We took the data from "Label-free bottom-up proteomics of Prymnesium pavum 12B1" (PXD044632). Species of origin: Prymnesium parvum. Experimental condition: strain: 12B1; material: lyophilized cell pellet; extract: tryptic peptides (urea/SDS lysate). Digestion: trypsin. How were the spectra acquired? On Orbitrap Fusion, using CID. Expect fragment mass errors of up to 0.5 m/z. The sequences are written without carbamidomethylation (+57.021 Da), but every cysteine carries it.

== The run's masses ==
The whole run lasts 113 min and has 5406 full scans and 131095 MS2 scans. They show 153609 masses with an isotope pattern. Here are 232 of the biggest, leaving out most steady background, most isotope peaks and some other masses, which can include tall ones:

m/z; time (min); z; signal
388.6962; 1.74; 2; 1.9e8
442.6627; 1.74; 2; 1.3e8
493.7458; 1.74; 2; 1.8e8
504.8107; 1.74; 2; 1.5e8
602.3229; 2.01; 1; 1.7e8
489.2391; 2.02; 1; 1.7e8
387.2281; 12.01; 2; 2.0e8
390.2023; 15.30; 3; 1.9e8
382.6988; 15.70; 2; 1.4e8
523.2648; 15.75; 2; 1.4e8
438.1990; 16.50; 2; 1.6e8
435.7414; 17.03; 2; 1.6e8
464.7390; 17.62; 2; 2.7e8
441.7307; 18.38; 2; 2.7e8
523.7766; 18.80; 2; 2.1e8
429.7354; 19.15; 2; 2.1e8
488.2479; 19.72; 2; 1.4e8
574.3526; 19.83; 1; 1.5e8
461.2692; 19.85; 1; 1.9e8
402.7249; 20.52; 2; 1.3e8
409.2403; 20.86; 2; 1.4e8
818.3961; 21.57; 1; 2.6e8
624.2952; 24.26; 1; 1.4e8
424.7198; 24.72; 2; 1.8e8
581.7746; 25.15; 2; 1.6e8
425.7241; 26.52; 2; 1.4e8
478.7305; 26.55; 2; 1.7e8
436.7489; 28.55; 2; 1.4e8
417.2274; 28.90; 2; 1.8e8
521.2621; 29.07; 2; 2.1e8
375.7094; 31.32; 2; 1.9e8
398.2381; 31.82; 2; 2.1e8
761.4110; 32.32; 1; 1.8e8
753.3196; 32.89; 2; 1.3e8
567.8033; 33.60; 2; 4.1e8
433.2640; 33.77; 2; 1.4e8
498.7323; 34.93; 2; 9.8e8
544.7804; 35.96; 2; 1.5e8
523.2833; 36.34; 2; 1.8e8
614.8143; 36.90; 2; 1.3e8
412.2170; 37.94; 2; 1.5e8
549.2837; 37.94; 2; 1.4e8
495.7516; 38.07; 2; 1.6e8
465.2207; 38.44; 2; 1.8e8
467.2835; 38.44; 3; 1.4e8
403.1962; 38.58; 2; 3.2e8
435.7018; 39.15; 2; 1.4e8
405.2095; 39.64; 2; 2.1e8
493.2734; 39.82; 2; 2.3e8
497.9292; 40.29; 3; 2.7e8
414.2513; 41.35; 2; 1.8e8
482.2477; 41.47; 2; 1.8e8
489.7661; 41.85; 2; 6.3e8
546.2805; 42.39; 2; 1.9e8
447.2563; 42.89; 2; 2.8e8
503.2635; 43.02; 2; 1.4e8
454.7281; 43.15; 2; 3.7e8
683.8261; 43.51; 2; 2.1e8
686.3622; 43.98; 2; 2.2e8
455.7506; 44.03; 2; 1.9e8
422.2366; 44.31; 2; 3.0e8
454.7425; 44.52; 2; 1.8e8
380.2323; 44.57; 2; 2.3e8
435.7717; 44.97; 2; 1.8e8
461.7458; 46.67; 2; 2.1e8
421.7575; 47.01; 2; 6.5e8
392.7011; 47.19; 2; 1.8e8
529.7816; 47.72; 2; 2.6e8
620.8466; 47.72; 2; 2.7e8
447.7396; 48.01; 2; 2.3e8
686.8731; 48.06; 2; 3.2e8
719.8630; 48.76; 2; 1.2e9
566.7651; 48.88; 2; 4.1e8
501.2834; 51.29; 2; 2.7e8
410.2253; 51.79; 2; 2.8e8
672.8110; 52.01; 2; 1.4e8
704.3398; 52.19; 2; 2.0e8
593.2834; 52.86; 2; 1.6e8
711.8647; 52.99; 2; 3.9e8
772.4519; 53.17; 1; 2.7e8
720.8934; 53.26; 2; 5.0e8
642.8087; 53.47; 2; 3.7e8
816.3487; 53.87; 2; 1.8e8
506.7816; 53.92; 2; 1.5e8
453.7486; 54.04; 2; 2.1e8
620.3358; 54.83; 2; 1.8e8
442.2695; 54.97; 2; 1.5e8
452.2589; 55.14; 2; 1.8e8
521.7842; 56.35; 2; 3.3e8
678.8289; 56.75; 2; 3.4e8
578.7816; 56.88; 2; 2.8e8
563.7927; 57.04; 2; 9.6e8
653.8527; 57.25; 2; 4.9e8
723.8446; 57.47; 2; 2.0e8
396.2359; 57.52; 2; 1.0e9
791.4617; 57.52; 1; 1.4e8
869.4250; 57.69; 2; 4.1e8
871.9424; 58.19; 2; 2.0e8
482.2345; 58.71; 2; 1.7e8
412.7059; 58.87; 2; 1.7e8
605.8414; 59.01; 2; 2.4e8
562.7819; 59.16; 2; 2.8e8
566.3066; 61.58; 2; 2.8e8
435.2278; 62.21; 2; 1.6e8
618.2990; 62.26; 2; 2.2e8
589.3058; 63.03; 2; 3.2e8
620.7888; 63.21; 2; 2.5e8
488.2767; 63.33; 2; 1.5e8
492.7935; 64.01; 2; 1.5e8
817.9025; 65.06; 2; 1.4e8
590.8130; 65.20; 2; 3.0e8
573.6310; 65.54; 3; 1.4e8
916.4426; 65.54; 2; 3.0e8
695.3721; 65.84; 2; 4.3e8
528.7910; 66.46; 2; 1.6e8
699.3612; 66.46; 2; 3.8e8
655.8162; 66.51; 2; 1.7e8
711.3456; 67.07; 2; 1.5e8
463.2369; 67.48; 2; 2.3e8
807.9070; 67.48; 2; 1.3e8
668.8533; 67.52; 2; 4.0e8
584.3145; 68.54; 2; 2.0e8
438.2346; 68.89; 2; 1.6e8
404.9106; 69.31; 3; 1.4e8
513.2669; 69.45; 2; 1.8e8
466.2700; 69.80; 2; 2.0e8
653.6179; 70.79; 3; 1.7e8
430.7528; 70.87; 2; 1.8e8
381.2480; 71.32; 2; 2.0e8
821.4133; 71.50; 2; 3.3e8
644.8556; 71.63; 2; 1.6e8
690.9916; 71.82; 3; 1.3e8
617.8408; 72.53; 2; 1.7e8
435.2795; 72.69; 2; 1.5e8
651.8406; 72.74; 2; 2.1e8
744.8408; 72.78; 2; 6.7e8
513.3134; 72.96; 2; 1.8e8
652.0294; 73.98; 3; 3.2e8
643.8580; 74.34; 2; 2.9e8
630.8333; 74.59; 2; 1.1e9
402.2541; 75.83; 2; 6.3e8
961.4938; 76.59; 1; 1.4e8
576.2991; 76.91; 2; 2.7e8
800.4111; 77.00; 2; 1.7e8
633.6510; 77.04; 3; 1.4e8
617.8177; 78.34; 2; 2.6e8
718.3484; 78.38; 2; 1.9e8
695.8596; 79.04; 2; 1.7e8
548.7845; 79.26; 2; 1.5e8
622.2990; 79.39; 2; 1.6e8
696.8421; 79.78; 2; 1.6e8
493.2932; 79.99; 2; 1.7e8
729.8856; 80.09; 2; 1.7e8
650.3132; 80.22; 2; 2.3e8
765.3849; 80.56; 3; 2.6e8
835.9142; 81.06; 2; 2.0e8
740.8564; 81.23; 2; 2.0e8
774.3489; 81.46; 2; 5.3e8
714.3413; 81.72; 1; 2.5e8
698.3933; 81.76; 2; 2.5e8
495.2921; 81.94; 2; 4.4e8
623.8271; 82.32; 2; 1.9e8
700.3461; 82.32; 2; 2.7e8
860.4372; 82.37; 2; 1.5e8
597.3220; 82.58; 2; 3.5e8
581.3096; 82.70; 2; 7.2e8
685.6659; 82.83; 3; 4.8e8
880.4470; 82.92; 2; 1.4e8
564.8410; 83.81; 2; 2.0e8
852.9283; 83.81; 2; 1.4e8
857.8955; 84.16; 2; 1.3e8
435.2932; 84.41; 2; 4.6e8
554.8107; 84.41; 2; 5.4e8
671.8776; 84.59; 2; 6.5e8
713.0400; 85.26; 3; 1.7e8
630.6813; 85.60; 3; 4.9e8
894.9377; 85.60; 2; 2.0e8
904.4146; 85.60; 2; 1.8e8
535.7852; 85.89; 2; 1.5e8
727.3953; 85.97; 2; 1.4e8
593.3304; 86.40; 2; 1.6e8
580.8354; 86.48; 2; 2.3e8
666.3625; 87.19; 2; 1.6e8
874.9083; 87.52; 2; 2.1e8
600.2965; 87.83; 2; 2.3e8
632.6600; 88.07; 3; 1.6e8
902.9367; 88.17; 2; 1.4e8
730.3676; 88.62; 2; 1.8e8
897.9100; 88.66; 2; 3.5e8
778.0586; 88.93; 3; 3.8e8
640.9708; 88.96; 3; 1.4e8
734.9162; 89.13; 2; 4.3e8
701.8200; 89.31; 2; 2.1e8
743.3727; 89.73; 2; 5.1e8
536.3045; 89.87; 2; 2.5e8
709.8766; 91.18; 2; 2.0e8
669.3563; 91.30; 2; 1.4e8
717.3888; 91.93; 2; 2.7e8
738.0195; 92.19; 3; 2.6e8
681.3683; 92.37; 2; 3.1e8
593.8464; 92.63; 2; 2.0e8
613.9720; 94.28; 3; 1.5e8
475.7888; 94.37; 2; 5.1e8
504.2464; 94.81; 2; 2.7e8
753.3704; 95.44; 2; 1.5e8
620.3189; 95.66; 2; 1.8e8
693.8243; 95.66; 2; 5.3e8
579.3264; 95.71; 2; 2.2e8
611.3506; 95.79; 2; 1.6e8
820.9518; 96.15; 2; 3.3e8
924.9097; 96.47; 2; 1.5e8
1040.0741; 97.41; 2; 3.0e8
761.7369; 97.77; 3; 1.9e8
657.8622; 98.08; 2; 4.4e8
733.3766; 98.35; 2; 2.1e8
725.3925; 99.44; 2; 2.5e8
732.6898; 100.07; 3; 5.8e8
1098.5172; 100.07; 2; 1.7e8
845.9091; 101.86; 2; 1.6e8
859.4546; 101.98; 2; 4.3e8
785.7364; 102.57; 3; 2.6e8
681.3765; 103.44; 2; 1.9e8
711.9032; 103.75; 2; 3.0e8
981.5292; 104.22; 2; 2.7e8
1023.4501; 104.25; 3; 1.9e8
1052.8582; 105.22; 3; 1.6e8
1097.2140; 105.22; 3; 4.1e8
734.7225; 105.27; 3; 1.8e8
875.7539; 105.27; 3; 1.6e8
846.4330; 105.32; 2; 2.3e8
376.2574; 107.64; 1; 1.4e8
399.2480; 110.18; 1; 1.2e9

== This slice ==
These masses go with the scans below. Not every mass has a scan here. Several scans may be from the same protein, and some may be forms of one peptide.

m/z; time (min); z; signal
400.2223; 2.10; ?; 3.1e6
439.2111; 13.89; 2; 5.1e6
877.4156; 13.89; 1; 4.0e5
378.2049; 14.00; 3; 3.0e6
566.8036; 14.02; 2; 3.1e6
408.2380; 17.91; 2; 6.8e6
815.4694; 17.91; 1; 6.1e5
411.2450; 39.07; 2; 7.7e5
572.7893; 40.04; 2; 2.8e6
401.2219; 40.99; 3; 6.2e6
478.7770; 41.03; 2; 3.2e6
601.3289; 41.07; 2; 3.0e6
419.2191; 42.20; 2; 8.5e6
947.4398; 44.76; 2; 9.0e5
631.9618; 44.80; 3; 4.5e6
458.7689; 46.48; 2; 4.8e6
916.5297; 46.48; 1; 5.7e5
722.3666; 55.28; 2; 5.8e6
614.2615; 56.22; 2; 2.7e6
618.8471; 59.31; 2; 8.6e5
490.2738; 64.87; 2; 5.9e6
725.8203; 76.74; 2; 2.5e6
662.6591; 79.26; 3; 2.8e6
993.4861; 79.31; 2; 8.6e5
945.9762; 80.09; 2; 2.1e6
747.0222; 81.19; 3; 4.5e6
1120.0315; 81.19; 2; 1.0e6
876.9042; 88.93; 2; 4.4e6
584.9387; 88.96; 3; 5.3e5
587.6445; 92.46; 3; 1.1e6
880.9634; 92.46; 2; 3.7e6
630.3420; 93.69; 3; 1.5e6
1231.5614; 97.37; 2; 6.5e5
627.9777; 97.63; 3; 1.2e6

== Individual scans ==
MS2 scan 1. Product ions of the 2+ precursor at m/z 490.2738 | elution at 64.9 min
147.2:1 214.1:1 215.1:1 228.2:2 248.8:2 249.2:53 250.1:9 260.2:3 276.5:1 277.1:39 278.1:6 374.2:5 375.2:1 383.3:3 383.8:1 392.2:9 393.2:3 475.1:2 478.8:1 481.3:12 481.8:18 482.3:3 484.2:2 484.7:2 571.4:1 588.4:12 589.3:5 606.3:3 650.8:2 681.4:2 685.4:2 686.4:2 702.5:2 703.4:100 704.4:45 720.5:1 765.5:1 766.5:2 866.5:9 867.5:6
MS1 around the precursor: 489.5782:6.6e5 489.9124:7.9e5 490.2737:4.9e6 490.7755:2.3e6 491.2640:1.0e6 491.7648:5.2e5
Possible identities:
1) LYDTLNIK - 99%
Peak identities: 703.4 y6, 249.2 a2, 704.4 y6 isotope, 277.1 b2, 588.4 y5, 481.3 precursor-H2O++, 866.5 y7, 392.2 b3, 867.5 y7 isotope, 589.3 y5 isotope, 260.2 y2, 606.3 b5, 393.2 b3 isotope, 686.4 y6-NH3, 685.4 y6-H2O, 147.2 y1

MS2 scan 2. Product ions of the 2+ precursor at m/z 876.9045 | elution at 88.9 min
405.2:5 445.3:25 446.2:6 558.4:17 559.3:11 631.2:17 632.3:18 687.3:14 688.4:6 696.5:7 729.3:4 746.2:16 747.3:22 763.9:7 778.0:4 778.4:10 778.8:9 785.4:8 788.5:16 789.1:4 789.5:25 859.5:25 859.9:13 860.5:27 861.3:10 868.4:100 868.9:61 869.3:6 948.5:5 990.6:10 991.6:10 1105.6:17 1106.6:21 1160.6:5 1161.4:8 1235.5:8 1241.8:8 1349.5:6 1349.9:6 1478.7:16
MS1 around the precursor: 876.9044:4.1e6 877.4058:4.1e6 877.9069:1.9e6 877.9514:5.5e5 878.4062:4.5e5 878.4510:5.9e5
Possible identities:
1) QFENEDMATELGQLK - 99%
Peak identities: 445.3 y4, 859.5 y8, 1105.6 y10, 631.2 b5-NH3, 558.4 y5, 788.5 y7, 746.2 b6-NH3, 687.3 y6, 990.6 y9, 446.2 y4 isotope, 688.4 y6 isotope, 948.5 b8-NH3, 405.2 b3

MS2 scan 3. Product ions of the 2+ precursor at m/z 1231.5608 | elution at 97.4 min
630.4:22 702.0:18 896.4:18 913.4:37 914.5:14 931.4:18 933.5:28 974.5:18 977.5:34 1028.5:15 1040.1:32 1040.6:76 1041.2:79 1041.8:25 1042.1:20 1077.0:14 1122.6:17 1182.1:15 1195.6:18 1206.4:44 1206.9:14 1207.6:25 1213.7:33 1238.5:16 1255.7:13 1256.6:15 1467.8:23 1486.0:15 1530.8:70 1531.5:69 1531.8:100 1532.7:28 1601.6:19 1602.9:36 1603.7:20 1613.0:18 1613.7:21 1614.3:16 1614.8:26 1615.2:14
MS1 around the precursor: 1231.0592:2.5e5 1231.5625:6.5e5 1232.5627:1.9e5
Possible identities:
1) GYVYFTEAPNLPEEDM(ox)ATIER as its M+1 isotope - 90%
Peak identities: 1530.8 y13, 1206.4 y10, 913.4 b8-H2O, 630.4 b5, 1601.6 y14, 931.4 b8, 1238.5 b11-NH3, 1028.5 b9, 914.5 b8-H2O isotope, 1255.7 b11

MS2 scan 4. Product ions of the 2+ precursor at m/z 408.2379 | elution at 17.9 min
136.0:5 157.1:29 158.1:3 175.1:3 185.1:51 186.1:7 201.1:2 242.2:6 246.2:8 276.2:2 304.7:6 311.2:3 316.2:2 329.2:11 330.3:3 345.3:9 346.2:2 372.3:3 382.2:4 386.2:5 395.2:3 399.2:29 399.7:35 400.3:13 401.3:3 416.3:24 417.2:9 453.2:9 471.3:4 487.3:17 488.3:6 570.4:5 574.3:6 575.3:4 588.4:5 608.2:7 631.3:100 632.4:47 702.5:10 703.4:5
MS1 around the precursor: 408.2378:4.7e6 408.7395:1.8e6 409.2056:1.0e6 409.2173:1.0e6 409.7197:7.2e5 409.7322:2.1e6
Possible identities:
1) LAGSAAVAR - 99%
Peak identities: 631.3 y7, 185.1 b2, 632.4 y7 isotope, 157.1 a2 or y1-H2O, 416.3 y4, 487.3 y5, 329.2 b4, 702.5 y8, 345.3 y3, 453.2 b6-H2O, 417.2 y4 isotope, 246.2 y2, 488.3 y5 isotope, 574.3 y6, 242.2 b3, 703.4 y8 isotope, 570.4 b7, 382.2 b5-H2O, 471.3 b6, 175.1 y1, 311.2 b4-H2O, 316.2 y7++

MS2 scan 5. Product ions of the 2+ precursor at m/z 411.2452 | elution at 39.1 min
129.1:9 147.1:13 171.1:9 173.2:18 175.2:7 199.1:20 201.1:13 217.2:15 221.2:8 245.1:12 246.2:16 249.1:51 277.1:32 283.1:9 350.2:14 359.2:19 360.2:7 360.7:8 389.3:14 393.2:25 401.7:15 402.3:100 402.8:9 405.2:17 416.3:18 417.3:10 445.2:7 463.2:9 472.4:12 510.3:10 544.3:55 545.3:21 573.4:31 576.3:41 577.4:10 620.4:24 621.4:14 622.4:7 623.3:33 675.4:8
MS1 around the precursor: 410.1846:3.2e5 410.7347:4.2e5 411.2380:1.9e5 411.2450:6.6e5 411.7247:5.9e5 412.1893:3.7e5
Possible identities:
1) (pyro)-QHTLLVK - 99%
Peak identities: 402.3 precursor-H2O++, 249.1 b2, 576.3 b5, 573.4 y5, 359.2 y3, 246.2 y2, 350.2 b3, 147.1 y1, 472.4 y4, 577.4 b5 isotope, 463.2 b4, 129.1 y1-H2O, 221.2 a2, 675.4 b6, 445.2 b4-H2O

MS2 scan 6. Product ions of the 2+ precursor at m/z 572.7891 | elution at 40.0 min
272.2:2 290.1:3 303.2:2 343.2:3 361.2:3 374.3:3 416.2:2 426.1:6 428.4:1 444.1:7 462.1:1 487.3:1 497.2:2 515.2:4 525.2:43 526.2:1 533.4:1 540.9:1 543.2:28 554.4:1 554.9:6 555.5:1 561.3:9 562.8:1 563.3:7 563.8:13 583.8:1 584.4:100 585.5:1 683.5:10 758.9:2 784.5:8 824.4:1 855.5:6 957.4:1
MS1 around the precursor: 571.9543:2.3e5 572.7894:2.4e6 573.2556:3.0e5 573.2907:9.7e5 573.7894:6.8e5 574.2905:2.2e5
Possible identities: not identified

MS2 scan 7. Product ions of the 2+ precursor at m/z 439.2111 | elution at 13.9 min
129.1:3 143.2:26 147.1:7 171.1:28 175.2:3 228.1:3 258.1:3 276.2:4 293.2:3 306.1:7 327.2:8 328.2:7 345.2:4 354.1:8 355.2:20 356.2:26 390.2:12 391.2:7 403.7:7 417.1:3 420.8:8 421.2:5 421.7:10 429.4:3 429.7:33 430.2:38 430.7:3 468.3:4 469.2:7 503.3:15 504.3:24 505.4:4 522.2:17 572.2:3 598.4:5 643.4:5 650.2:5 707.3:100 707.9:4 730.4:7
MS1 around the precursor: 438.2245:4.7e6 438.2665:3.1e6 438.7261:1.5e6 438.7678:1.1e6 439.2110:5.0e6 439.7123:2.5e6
Possible identities:
1) AVGQSEMR - 99%
Peak identities: 707.3 y6, 430.2 precursor-H2O++, 171.1 b2, 143.2 a2, 356.2 b4, 504.3 y4-H2O, 522.2 y4, 354.1 y6++, 403.7 y7++, 306.1 y2, 650.2 y5, 505.4 y4-H2O isotope, 228.1 b3, 572.2 b6, 175.2 y1

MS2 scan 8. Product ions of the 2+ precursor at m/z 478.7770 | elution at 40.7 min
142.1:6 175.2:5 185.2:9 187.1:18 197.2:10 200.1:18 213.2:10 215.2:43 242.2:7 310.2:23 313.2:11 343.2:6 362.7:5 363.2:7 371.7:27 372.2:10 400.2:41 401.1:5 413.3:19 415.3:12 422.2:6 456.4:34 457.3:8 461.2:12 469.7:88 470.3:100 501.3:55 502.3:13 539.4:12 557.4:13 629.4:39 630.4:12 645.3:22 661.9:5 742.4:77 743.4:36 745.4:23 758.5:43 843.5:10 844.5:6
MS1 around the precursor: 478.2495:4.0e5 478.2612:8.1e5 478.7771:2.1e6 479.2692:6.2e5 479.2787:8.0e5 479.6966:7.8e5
Possible identities:
1) ITLQTPQR - 95%
Peak identities: 469.7 precursor-H2O++, 742.4 y6, 501.3 y4, 215.2 b2, 400.2 y3, 629.4 y5, 743.4 y6 isotope, 456.4 b4, 371.7 y6++, 310.2 b3-H2O, 413.3 y7-H2O++, 187.1 a2, 557.4 b5, 502.3 y4 isotope, 630.4 y5 isotope, 539.4 b5-H2O, 843.5 y7, 197.2 b2-H2O, 457.3 b4 isotope, 242.2 y4-H2O++, 844.5 y7 isotope, 422.2 y7++, 401.1 y3 isotope, 362.7 y6-H2O++, 175.2 y1

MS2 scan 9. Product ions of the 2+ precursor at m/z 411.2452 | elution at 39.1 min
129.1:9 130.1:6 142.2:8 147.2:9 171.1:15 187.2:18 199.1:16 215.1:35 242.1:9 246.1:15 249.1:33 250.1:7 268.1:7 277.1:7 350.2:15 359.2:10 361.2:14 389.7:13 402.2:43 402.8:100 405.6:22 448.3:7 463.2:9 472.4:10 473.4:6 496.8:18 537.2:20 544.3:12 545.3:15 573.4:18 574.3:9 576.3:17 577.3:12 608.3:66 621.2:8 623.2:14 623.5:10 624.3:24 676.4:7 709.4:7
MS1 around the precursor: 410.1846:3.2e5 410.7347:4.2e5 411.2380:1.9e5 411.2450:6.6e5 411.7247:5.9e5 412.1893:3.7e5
The same precursor as scan 5 and at about the same time. The peaks in common include scan 5's b3, b4, b5, y1, y2, y3, y4 and y5.
Possible identities:
1) (pyro)-QHTLLVK - 99%
Peak identities: 402.2 precursor-H2O++, 249.1 b2, 573.4 y5, 576.3 b5, 350.2 b3, 246.1 y2, 472.4 y4, 359.2 y3, 129.1 y1-H2O, 147.2 y1, 463.2 b4

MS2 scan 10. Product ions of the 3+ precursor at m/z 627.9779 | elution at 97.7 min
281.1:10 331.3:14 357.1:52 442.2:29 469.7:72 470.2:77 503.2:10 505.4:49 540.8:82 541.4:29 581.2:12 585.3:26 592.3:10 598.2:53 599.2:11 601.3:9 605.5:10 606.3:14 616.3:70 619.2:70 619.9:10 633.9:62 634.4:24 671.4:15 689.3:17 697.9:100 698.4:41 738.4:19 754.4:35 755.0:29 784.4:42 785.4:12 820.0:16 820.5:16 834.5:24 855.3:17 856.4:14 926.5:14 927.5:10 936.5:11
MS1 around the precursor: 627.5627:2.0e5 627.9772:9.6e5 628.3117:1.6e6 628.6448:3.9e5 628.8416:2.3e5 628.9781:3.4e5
Possible identities:
1) ENMLQWAASLHAAQPSK - 99%
Peak identities: 697.9 y13++, 540.8 y11++, 469.7 y9++, 616.3 b5, 633.9 y12++, 598.2 b5-H2O, 357.1 b3-H2O, 505.4 y10++, 784.4 b6-H2O, 754.4 y14++, 442.2 y4-NH3, 585.3 y16+++, 738.4 y7, 855.3 b7-H2O, 820.0 y15++, 926.5 b8-H2O, 331.3 y3, 785.4 b6-H2O isotope, 599.2 b5-H2O isotope, 927.5 b8-H2O isotope, 601.3 y6

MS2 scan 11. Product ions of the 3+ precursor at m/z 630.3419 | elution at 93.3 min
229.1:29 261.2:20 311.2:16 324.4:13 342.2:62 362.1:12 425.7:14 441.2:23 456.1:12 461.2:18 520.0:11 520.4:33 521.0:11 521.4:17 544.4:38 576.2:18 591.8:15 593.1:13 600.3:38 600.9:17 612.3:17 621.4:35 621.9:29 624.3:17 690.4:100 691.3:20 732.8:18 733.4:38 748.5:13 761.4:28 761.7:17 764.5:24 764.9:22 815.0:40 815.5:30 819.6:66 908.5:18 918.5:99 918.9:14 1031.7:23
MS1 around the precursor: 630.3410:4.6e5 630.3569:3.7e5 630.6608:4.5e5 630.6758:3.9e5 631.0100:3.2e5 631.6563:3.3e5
Possible identities:
1) YPTPKPPAEFAGLPYLK - 99%
Peak identities: 690.4 y6, 815.0 y15++, 600.3 b11++, 520.4 y4, 761.4 y7, 441.2 b4-H2O, 764.9 y14++, 261.2 b2, 691.3 y6 isotope, 576.2 y16+++, 908.5 y8, 624.3 precursor-H2O+++, 362.1 b3

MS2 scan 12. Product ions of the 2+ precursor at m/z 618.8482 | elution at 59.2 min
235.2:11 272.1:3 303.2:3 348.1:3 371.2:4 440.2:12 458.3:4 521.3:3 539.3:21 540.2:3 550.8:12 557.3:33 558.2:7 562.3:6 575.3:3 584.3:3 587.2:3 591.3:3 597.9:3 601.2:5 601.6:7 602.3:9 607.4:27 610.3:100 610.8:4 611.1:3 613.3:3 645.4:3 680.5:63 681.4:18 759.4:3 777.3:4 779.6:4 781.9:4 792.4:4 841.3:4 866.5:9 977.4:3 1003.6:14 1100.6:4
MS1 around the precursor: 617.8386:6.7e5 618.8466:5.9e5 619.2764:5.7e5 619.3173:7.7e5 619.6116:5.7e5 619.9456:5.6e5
Possible identities:
1) LSASPTTLPPPR - 75%
2) something unlisted - 25%
Peak identities: 610.3 precursor-H2O++, 680.5 y6, 557.3 b6, 539.3 b6-H2O, 681.4 y6 isotope, 440.2 y8++, 558.2 b6 isotope, 540.2 b6-H2O isotope

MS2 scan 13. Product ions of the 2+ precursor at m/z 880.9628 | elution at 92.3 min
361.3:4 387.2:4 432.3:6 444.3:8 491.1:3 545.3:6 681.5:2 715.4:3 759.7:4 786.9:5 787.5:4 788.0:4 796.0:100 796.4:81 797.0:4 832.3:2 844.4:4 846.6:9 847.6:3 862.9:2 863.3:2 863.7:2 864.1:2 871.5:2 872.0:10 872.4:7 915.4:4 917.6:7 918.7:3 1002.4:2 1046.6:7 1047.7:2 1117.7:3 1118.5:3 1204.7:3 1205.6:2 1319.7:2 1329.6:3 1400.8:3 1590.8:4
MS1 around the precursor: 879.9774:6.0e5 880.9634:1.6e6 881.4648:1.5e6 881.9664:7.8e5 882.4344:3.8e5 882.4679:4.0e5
Possible identities:
1) AVPSSDSAEASTLLATIK - 99%
Peak identities: 796.0 y16++, 872.0 precursor-H2O++, 846.6 y8, 1046.6 y10, 917.6 y9, 545.3 y5, 432.3 y4, 786.9 y16-H2O++, 361.3 y3, 844.4 b9, 915.4 b10, 759.7 y7, 1590.8 y16, 1400.8 b15, 918.7 y9 isotope, 847.6 y8 isotope, 1204.7 y12, 1329.6 b14, 715.4 b8, 1117.7 y11, 1319.7 y13, 1002.4 b11, 1047.7 y10 isotope, 1205.6 y12 isotope

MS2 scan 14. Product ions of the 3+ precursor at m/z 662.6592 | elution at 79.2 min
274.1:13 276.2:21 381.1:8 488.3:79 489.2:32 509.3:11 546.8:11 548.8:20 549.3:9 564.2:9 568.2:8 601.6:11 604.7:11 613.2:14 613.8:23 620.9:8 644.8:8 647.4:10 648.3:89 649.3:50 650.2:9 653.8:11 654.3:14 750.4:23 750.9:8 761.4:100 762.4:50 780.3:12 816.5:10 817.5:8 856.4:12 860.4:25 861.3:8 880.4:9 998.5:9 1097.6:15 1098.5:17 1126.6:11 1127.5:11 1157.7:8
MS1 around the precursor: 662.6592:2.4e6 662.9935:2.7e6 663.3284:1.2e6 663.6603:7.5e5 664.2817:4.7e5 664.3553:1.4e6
Possible identities:
1) VKPDGAVADSWVLCPDTR - 90%
Peak identities: 761.4 y6, 648.3 y5, 488.3 y4, 762.4 y6 isotope, 649.3 y5 isotope, 489.2 y4 isotope, 860.4 y7, 613.8 b12++, 276.2 y2, 856.4 b16++, 1126.6 b11, 880.4 y16++, 564.2 b11++, 861.3 y7 isotope, 381.1 y6++, 568.2 b6

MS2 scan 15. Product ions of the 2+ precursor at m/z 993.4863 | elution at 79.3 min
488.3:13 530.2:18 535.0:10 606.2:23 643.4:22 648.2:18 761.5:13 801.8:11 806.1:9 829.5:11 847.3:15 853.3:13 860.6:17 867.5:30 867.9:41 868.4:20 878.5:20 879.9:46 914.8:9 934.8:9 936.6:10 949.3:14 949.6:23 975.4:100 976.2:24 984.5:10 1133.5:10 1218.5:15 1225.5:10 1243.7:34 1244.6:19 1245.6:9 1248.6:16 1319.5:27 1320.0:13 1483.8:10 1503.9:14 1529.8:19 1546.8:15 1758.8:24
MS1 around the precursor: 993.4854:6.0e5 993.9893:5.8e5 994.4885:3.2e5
Same neutral mass as scan 14, at another charge and at about the same time. Recurring here: scan 14's y4, y5, y6, y7 and y16++.
Possible identities:
1) VKPDGAVADSWVLCPDTR - 99%
Peak identities: 879.9 y16++, 1319.5 y11, 1758.8 y16, 1529.8 y14-NH3, 648.2 y5, 860.6 y7, 1248.6 y10, 1546.8 y14, 853.3 b9, 761.5 y6, 488.3 y4, 984.5 precursor-H2O++, 1225.5 b12, 1133.5 y9

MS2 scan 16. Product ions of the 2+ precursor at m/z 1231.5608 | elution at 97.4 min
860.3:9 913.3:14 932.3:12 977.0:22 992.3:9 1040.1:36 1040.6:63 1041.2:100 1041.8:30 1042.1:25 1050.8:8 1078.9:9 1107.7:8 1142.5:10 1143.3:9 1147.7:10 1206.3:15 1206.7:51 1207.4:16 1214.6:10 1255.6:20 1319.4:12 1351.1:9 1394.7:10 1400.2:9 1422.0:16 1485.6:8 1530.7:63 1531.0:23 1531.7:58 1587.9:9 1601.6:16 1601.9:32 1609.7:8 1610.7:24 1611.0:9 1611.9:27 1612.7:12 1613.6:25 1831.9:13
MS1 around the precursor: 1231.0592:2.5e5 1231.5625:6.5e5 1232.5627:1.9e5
Possible identities:
1) GYVYFTEAPNLPEEDM(ox)ATIER as its M+1 isotope - 90%
Peak identities: 1530.7 y13, 1206.7 y10, 1601.9 y14, 1610.7 b14, 1255.6 b11, 913.3 b8-H2O, 1831.9 y16, 1319.4 y11, 1142.5 b10, 1143.3 b10 isotope, 860.3 b7

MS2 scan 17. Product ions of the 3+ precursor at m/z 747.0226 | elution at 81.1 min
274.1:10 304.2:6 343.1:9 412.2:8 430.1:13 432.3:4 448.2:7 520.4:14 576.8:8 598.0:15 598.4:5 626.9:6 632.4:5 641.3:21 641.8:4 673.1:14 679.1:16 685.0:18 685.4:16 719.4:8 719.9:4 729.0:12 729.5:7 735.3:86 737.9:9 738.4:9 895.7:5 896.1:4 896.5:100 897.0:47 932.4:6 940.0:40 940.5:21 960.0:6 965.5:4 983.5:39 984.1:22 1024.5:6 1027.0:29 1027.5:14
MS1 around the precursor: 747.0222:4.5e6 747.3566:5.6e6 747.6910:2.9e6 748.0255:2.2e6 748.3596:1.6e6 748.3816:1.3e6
Possible identities:
1) DASSSPQEGVEIPLHETMGVR - 99%
Peak identities: 896.5 y16++, 940.0 y17++, 983.5 y18++ or b19++, 1027.0 y19++, 641.3 y11++, 685.0 y19+++, 598.0 y16+++, 673.1 b7, 520.4 y9++, 430.1 b5-H2O or b9++, 274.1 y2 or b3, 343.1 b4-H2O, 719.4 y13++, 576.8 y10++, 448.2 b5, 626.9 y17+++, 632.4 y11-H2O++

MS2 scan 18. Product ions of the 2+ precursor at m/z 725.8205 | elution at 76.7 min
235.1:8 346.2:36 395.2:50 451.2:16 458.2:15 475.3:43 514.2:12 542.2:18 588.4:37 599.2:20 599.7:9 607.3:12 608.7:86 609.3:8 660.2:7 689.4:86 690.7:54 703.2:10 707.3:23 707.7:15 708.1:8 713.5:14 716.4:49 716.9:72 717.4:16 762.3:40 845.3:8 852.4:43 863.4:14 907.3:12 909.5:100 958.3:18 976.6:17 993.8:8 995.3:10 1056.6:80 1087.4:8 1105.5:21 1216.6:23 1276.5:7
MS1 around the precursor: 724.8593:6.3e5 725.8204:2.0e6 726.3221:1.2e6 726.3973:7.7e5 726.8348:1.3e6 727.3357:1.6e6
Possible identities:
1) YACFGYTIEGNR - 99%
Peak identities: 909.5 y8, 689.4 y6, 608.7 y10++, 1056.6 y9, 716.9 precursor-H2O++, 395.2 b3, 475.3 y4, 852.4 y7, 762.3 b6, 588.4 y5, 346.2 y3, 1216.6 y10, 1105.5 b9, 599.2 b5, 542.2 b4, 976.6 b8, 458.2 y4-NH3, 863.4 b7, 514.2 a4, 235.1 b2, 845.3 b7-H2O, 1276.5 b11

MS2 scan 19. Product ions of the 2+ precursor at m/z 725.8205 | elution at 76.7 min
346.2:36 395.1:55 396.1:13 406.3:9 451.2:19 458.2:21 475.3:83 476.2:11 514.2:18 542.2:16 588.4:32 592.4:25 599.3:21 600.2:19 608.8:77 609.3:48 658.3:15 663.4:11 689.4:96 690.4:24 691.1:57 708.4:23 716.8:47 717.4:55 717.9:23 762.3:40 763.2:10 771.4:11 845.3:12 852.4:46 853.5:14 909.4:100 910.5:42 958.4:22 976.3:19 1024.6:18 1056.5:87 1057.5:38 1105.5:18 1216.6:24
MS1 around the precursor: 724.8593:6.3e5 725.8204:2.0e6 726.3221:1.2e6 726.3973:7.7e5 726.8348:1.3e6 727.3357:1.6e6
The same precursor as scan 18 and at about the same time. Recurring here: scan 18's y4, y5, y6, y7, y8, y9, y10 and y10++.
Possible identities:
1) YACFGYTIEGNR - 99%
Peak identities: 909.4 y8, 689.4 y6, 1056.5 y9, 475.3 y4, 608.8 y10++, 395.1 b3, 716.8 precursor-H2O++, 852.4 y7, 910.5 y8 isotope, 762.3 b6, 1057.5 y9 isotope, 346.2 y3, 588.4 y5, 1216.6 y10, 690.4 y6 isotope, 958.4 b8-H2O, 458.2 y4-NH3, 599.3 b5, 976.3 b8, 1105.5 b9, 514.2 a4, 542.2 b4, 853.5 y7 isotope, 396.1 b3 isotope, 845.3 b7-H2O, 476.2 y4 isotope, 763.2 b6 isotope

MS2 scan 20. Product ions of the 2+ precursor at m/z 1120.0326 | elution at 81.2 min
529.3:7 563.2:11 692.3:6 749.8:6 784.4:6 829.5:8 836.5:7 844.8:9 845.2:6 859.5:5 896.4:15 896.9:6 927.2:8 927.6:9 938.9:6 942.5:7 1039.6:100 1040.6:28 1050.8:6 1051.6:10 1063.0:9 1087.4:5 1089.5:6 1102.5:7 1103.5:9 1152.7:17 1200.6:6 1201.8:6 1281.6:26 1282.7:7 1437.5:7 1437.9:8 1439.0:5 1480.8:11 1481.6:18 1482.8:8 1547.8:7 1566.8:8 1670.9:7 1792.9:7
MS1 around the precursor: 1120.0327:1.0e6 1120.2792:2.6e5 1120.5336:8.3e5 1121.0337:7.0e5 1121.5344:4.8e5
Possible identities:
1) DASSSPQEGVEIPLHETMGVR - 99%
Peak identities: 1039.6 y9, 1040.6 y9 isotope, 1281.6 y11, 1152.7 y10, 896.4 y16++, 563.2 y5, 1063.0 y20++, 829.5 y7, 1566.8 y14, 1437.9 y13, 942.5 y8, 1282.7 y11 isotope, 1547.8 b15, 692.3 y6, 1200.6 b12, 784.4 b8-H2O, 1087.4 b11, 1439.0 y13 isotope, 859.5 b9

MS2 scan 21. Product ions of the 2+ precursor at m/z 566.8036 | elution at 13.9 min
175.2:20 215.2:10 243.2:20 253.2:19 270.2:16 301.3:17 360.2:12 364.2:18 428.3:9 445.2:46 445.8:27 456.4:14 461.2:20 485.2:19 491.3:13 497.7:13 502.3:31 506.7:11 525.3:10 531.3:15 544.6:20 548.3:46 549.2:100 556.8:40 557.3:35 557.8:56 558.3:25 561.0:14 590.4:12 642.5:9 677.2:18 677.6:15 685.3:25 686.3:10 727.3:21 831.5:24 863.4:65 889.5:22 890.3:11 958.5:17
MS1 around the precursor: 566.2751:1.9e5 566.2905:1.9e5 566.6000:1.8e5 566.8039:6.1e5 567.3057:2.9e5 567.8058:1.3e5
Possible identities:
1) LRGESVSTGAR - 99%
Peak identities: 863.4 y9, 557.8 precursor-H2O++, 175.2 y1, 253.2 b2-NH3, 677.2 y7, 958.5 b10, 270.2 b2, 456.4 b4, 491.3 y5, 590.4 y6, 525.3 b5-H2O, 428.3 a4, 642.5 b6

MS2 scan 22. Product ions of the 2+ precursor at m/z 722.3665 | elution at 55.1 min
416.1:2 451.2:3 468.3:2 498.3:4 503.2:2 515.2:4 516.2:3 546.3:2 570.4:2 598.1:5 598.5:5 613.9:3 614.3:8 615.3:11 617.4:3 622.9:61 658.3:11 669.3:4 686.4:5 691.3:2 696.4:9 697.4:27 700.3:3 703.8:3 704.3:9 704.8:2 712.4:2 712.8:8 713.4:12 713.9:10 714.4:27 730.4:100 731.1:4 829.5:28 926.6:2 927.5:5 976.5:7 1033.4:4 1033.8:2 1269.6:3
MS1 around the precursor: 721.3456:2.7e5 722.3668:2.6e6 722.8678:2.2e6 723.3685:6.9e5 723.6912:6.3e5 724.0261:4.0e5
Possible identities:
1) AGAPNGFVPSGGSAVR - 99%
Peak identities: 730.4 y8, 622.9 y13++, 829.5 y9, 714.4 b8, 697.4 b8-NH3, 658.3 y14++, 615.3 b7, 696.4 b8-H2O, 976.5 y10, 686.4 a8, 598.1 b7-NH3, 927.5 a11, 1033.4 y11, 451.2 b6-NH3, 1269.6 b15, 468.3 b6, 712.4 y8-H2O, 546.3 y6

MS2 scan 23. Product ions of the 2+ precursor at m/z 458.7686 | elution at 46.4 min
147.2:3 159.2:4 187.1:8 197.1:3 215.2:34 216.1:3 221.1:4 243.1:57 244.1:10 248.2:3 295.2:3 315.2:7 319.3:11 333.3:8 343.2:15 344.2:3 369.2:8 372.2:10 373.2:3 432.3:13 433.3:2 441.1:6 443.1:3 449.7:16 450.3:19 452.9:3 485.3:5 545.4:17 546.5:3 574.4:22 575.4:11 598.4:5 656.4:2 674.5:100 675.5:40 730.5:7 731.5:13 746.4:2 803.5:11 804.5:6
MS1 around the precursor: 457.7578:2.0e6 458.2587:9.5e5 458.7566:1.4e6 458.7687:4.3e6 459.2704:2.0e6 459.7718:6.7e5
Possible identities:
1) LEEIIATK - 99%
Peak identities: 674.5 y6, 243.1 b2, 675.5 y6 isotope, 215.2 a2, 545.4 y5, 449.7 precursor-H2O++, 432.3 y4, 319.3 y3, 803.5 y7, 372.2 b3, 804.5 y7 isotope, 485.3 b4, 598.4 b5, 373.2 b3 isotope, 248.2 y2, 546.5 y5 isotope, 147.2 y1, 433.3 y4 isotope, 656.4 y6-H2O

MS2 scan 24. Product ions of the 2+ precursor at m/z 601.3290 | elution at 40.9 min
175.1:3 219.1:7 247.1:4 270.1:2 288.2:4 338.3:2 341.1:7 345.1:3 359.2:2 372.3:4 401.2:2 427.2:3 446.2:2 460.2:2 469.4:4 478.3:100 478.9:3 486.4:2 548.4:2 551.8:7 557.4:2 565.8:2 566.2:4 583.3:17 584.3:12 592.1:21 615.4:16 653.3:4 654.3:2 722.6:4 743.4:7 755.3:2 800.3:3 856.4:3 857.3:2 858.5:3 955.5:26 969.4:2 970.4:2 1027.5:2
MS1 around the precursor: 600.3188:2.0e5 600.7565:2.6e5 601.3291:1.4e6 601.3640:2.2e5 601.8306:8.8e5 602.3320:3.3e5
Possible identities:
1) DGDGLVPFLLR - 90%
Peak identities: 592.1 precursor-H2O++, 175.1 y1, 345.1 b4, 401.2 y3, 1027.5 b10, 548.4 y4

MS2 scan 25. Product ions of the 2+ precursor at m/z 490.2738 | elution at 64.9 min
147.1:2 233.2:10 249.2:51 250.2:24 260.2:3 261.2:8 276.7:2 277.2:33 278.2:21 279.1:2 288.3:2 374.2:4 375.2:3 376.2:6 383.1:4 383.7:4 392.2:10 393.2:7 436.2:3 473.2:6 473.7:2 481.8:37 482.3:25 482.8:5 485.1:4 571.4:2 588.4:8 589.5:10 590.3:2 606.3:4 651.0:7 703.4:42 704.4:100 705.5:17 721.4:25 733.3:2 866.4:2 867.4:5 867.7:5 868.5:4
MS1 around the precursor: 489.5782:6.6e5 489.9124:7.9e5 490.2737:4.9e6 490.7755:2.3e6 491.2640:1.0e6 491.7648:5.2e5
Same precursor as scan 1 and at about the same time. The peaks in common include that scan's b2, b3, b5, y1, y2 and y6.
Possible identities:
1) LYDTLNIK - 99%
Peak identities: 249.2 a2, 703.4 y6, 277.2 b2, 392.2 b3, 606.3 b5, 260.2 y2, 147.1 y1, 571.4 y5-NH3

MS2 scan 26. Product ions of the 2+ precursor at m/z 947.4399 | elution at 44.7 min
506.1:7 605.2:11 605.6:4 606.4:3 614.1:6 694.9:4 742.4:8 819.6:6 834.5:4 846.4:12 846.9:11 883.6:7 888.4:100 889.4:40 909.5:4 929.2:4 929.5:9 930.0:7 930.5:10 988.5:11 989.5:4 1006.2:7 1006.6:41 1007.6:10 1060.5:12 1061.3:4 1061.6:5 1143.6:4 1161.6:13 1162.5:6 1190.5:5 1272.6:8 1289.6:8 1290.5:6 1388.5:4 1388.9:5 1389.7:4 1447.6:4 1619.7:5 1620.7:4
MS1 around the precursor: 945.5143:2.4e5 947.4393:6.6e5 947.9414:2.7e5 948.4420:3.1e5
Possible identities:
1) SDGFVVQTGDPSQEGDKK - 99%
Peak identities: 888.4 y8, 1006.6 b10, 889.4 y8 isotope, 1161.6 y11, 846.4 y16++, 1060.5 y10, 988.5 b10-H2O, 605.2 b6, 1007.6 b10 isotope, 1289.6 y12, 1272.6 y12-NH3, 506.1 b5, 1190.5 b12, 1619.7 b16, 1388.5 y13, 834.5 b8, 1620.7 b16 isotope, 1447.6 b14, 694.9 y13++, 1143.6 y11-H2O

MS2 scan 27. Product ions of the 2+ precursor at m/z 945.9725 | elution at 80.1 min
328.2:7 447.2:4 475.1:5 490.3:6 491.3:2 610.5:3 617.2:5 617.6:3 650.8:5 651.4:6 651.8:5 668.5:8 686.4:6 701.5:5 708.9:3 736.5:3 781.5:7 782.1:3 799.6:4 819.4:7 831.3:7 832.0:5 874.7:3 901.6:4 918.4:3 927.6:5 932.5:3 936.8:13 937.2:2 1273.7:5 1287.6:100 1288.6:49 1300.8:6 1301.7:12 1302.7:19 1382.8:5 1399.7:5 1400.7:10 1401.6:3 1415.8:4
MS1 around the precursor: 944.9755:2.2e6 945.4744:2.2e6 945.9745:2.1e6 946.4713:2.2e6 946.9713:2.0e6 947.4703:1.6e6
Possible identities:
1) VEVFKPEEISDEELAR as its M+1 isotope - 99%
Peak identities: 1287.6 y11, 1288.6 y11 isotope, 936.8 precursor-H2O++, 831.3 y14++, 819.4 y7, 328.2 b3, 617.2 y5, 475.1 b4, 1273.7 b11, 447.2 a4, 1415.8 y12, 782.1 y13++, 932.5 y8

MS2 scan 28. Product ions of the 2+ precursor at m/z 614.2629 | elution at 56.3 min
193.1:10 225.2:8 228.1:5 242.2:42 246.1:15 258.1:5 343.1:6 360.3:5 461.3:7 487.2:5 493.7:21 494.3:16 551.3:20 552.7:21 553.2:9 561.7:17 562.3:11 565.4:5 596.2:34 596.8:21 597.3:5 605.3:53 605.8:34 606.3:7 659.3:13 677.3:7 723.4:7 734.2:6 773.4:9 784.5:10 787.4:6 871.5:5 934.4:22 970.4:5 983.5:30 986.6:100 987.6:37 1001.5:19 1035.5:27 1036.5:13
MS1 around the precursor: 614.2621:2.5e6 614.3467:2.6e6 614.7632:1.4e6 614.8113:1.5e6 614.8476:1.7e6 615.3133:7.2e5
Possible identities:
1) AWERDEFTSS - 80%
2) something unlisted - 20%
Peak identities: 605.3 precursor-H2O++, 1035.5 b8, 934.4 b7, 561.7 b9++, 1036.5 b8 isotope, 193.1 y2, 787.4 b6, 970.4 y8, 258.1 b2

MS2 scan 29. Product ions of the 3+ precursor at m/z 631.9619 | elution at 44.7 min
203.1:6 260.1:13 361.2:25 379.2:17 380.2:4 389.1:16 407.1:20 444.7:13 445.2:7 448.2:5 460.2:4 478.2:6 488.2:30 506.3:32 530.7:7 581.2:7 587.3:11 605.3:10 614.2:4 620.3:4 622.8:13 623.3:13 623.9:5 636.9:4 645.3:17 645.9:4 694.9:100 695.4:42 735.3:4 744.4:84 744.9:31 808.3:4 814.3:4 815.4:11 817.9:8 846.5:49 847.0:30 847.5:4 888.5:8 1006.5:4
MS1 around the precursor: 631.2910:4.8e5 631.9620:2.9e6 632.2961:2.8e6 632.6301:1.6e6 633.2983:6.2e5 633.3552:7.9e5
The same neutral mass as scan 26, in a different charge state and at about the same time. Shared peaks include scan 26's b5, b6, b10, y8, y13++ and y16++.
Possible identities:
1) SDGFVVQTGDPSQEGDKK - 90%
Peak identities: 694.9 y13++, 744.4 y14++, 846.5 y16++, 506.3 b5, 488.2 b5-H2O, 407.1 b4, 645.3 y12++, 379.2 a4, 389.1 b4-H2O, 260.1 b3, 444.7 y8++, 587.3 b6-H2O, 605.3 b6, 817.9 y15++, 888.5 y8, 530.7 y10++, 581.2 y11++, 203.1 b2, 1006.5 b10

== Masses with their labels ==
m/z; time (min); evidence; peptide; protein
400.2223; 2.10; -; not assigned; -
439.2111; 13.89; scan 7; AVGQSEMR; Calmodulin (A0AB34JJV4)
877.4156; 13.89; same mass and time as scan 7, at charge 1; AVGQSEMR; Calmodulin (A0AB34JJV4)
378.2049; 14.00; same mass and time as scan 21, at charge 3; LRGESVSTGAR; Calmodulin (A0AB34JJV4)
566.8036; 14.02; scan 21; LRGESVSTGAR; Calmodulin (A0AB34JJV4)
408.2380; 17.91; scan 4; LAGSAAVAR; GUN4-like domain-containing protein (A0AB34K149)
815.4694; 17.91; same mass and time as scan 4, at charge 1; LAGSAAVAR; GUN4-like domain-containing protein (A0AB34K149)
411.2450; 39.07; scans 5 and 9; (pyro)-QHTLLVK; Calmodulin (A0AB34JJV4)
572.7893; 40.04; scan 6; not assigned; -
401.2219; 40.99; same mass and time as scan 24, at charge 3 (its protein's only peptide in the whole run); DGDGLVPFLLR; Mannitol dehydrogenase N-terminal domain-containing protein (A0AB34ISW3) (rests on one peptide)
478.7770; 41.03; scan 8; ITLQTPQR; Calmodulin (A0AB34JJV4)
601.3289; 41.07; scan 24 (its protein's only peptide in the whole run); DGDGLVPFLLR; Mannitol dehydrogenase N-terminal domain-containing protein (A0AB34ISW3) (rests on one peptide)
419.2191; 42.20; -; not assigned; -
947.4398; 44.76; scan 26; SDGFVVQTGDPSQEGDKK; peptidylprolyl isomerase (A0AB34JJ14)
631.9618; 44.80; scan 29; SDGFVVQTGDPSQEGDKK; peptidylprolyl isomerase (A0AB34JJ14)
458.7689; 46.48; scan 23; LEEIIATK; peptidylprolyl isomerase (A0AB34JJ14)
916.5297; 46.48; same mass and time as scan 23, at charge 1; LEEIIATK; peptidylprolyl isomerase (A0AB34JJ14)
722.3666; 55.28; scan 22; AGAPNGFVPSGGSAVR; peptidylprolyl isomerase (A0AB34JJ14)
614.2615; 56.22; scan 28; AWERDEFTSS (uncertain); GUN4-like domain-containing protein (A0AB34K149), if the peptide is right
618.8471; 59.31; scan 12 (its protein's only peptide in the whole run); LSASPTTLPPPR (uncertain); Uncharacterized protein (A0AB34IY35), if the peptide is right (rests on one peptide)
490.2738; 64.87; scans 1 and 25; LYDTLNIK; peptidylprolyl isomerase (A0AB34JJ14)
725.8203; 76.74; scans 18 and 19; YACFGYTIEGNR; peptidylprolyl isomerase (A0AB34JJ14)
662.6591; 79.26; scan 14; VKPDGAVADSWVLCPDTR; Calmodulin (A0AB34JJV4)
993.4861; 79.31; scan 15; VKPDGAVADSWVLCPDTR; Calmodulin (A0AB34JJV4)
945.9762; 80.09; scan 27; VEVFKPEEISDEELAR as its M+1 isotope; Calmodulin (A0AB34JJV4)
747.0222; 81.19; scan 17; DASSSPQEGVEIPLHETMGVR; Calmodulin (A0AB34JJV4)
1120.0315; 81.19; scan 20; DASSSPQEGVEIPLHETMGVR; Calmodulin (A0AB34JJV4)
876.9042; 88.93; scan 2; QFENEDMATELGQLK; Calmodulin (A0AB34JJV4)
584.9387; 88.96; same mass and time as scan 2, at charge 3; QFENEDMATELGQLK; Calmodulin (A0AB34JJV4)
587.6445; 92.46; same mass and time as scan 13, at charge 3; AVPSSDSAEASTLLATIK; peptidylprolyl isomerase (A0AB34JJ14)
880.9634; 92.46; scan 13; AVPSSDSAEASTLLATIK; peptidylprolyl isomerase (A0AB34JJ14)
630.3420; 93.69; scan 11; YPTPKPPAEFAGLPYLK; peptidylprolyl isomerase (A0AB34JJ14)
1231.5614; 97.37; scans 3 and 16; GYVYFTEAPNLPEEDM(ox)ATIER as its M+1 isotope; GUN4-like domain-containing protein (A0AB34K149)
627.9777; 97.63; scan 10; ENMLQWAASLHAAQPSK; Calmodulin (A0AB34JJV4)

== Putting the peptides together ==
- Scans 1, 11, 13, 18, 19, 22, 23, 25, 26 and 29: 7 peptides of peptidylprolyl isomerase (AB1Y20_021047, A0AB34JJ14). These scans cover residues 124-141, 196-220, 242-249, 281-314 and 391-402 of its 428 residues.
- Scans 2, 5, 7, 8, 9, 10, 14, 15, 17, 20, 21 and 27: 9 peptides of Calmodulin (AB1Y20_022751, A0AB34JJV4). These scans cover residues 1308-1314, 1328-1344, 1441-1448, 1531-1551, 1564-1571, 1602-1612, 1623-1638, 1713-1727 and 1751-1768 of its 1780 residues.
- Scans 3, 4 and 16: 2 peptides of GUN4-like domain-containing protein (AB1Y20_009317, A0AB34K149). These scans cover residues 79-108 of its 205 residues. Scan 28 may belong here too.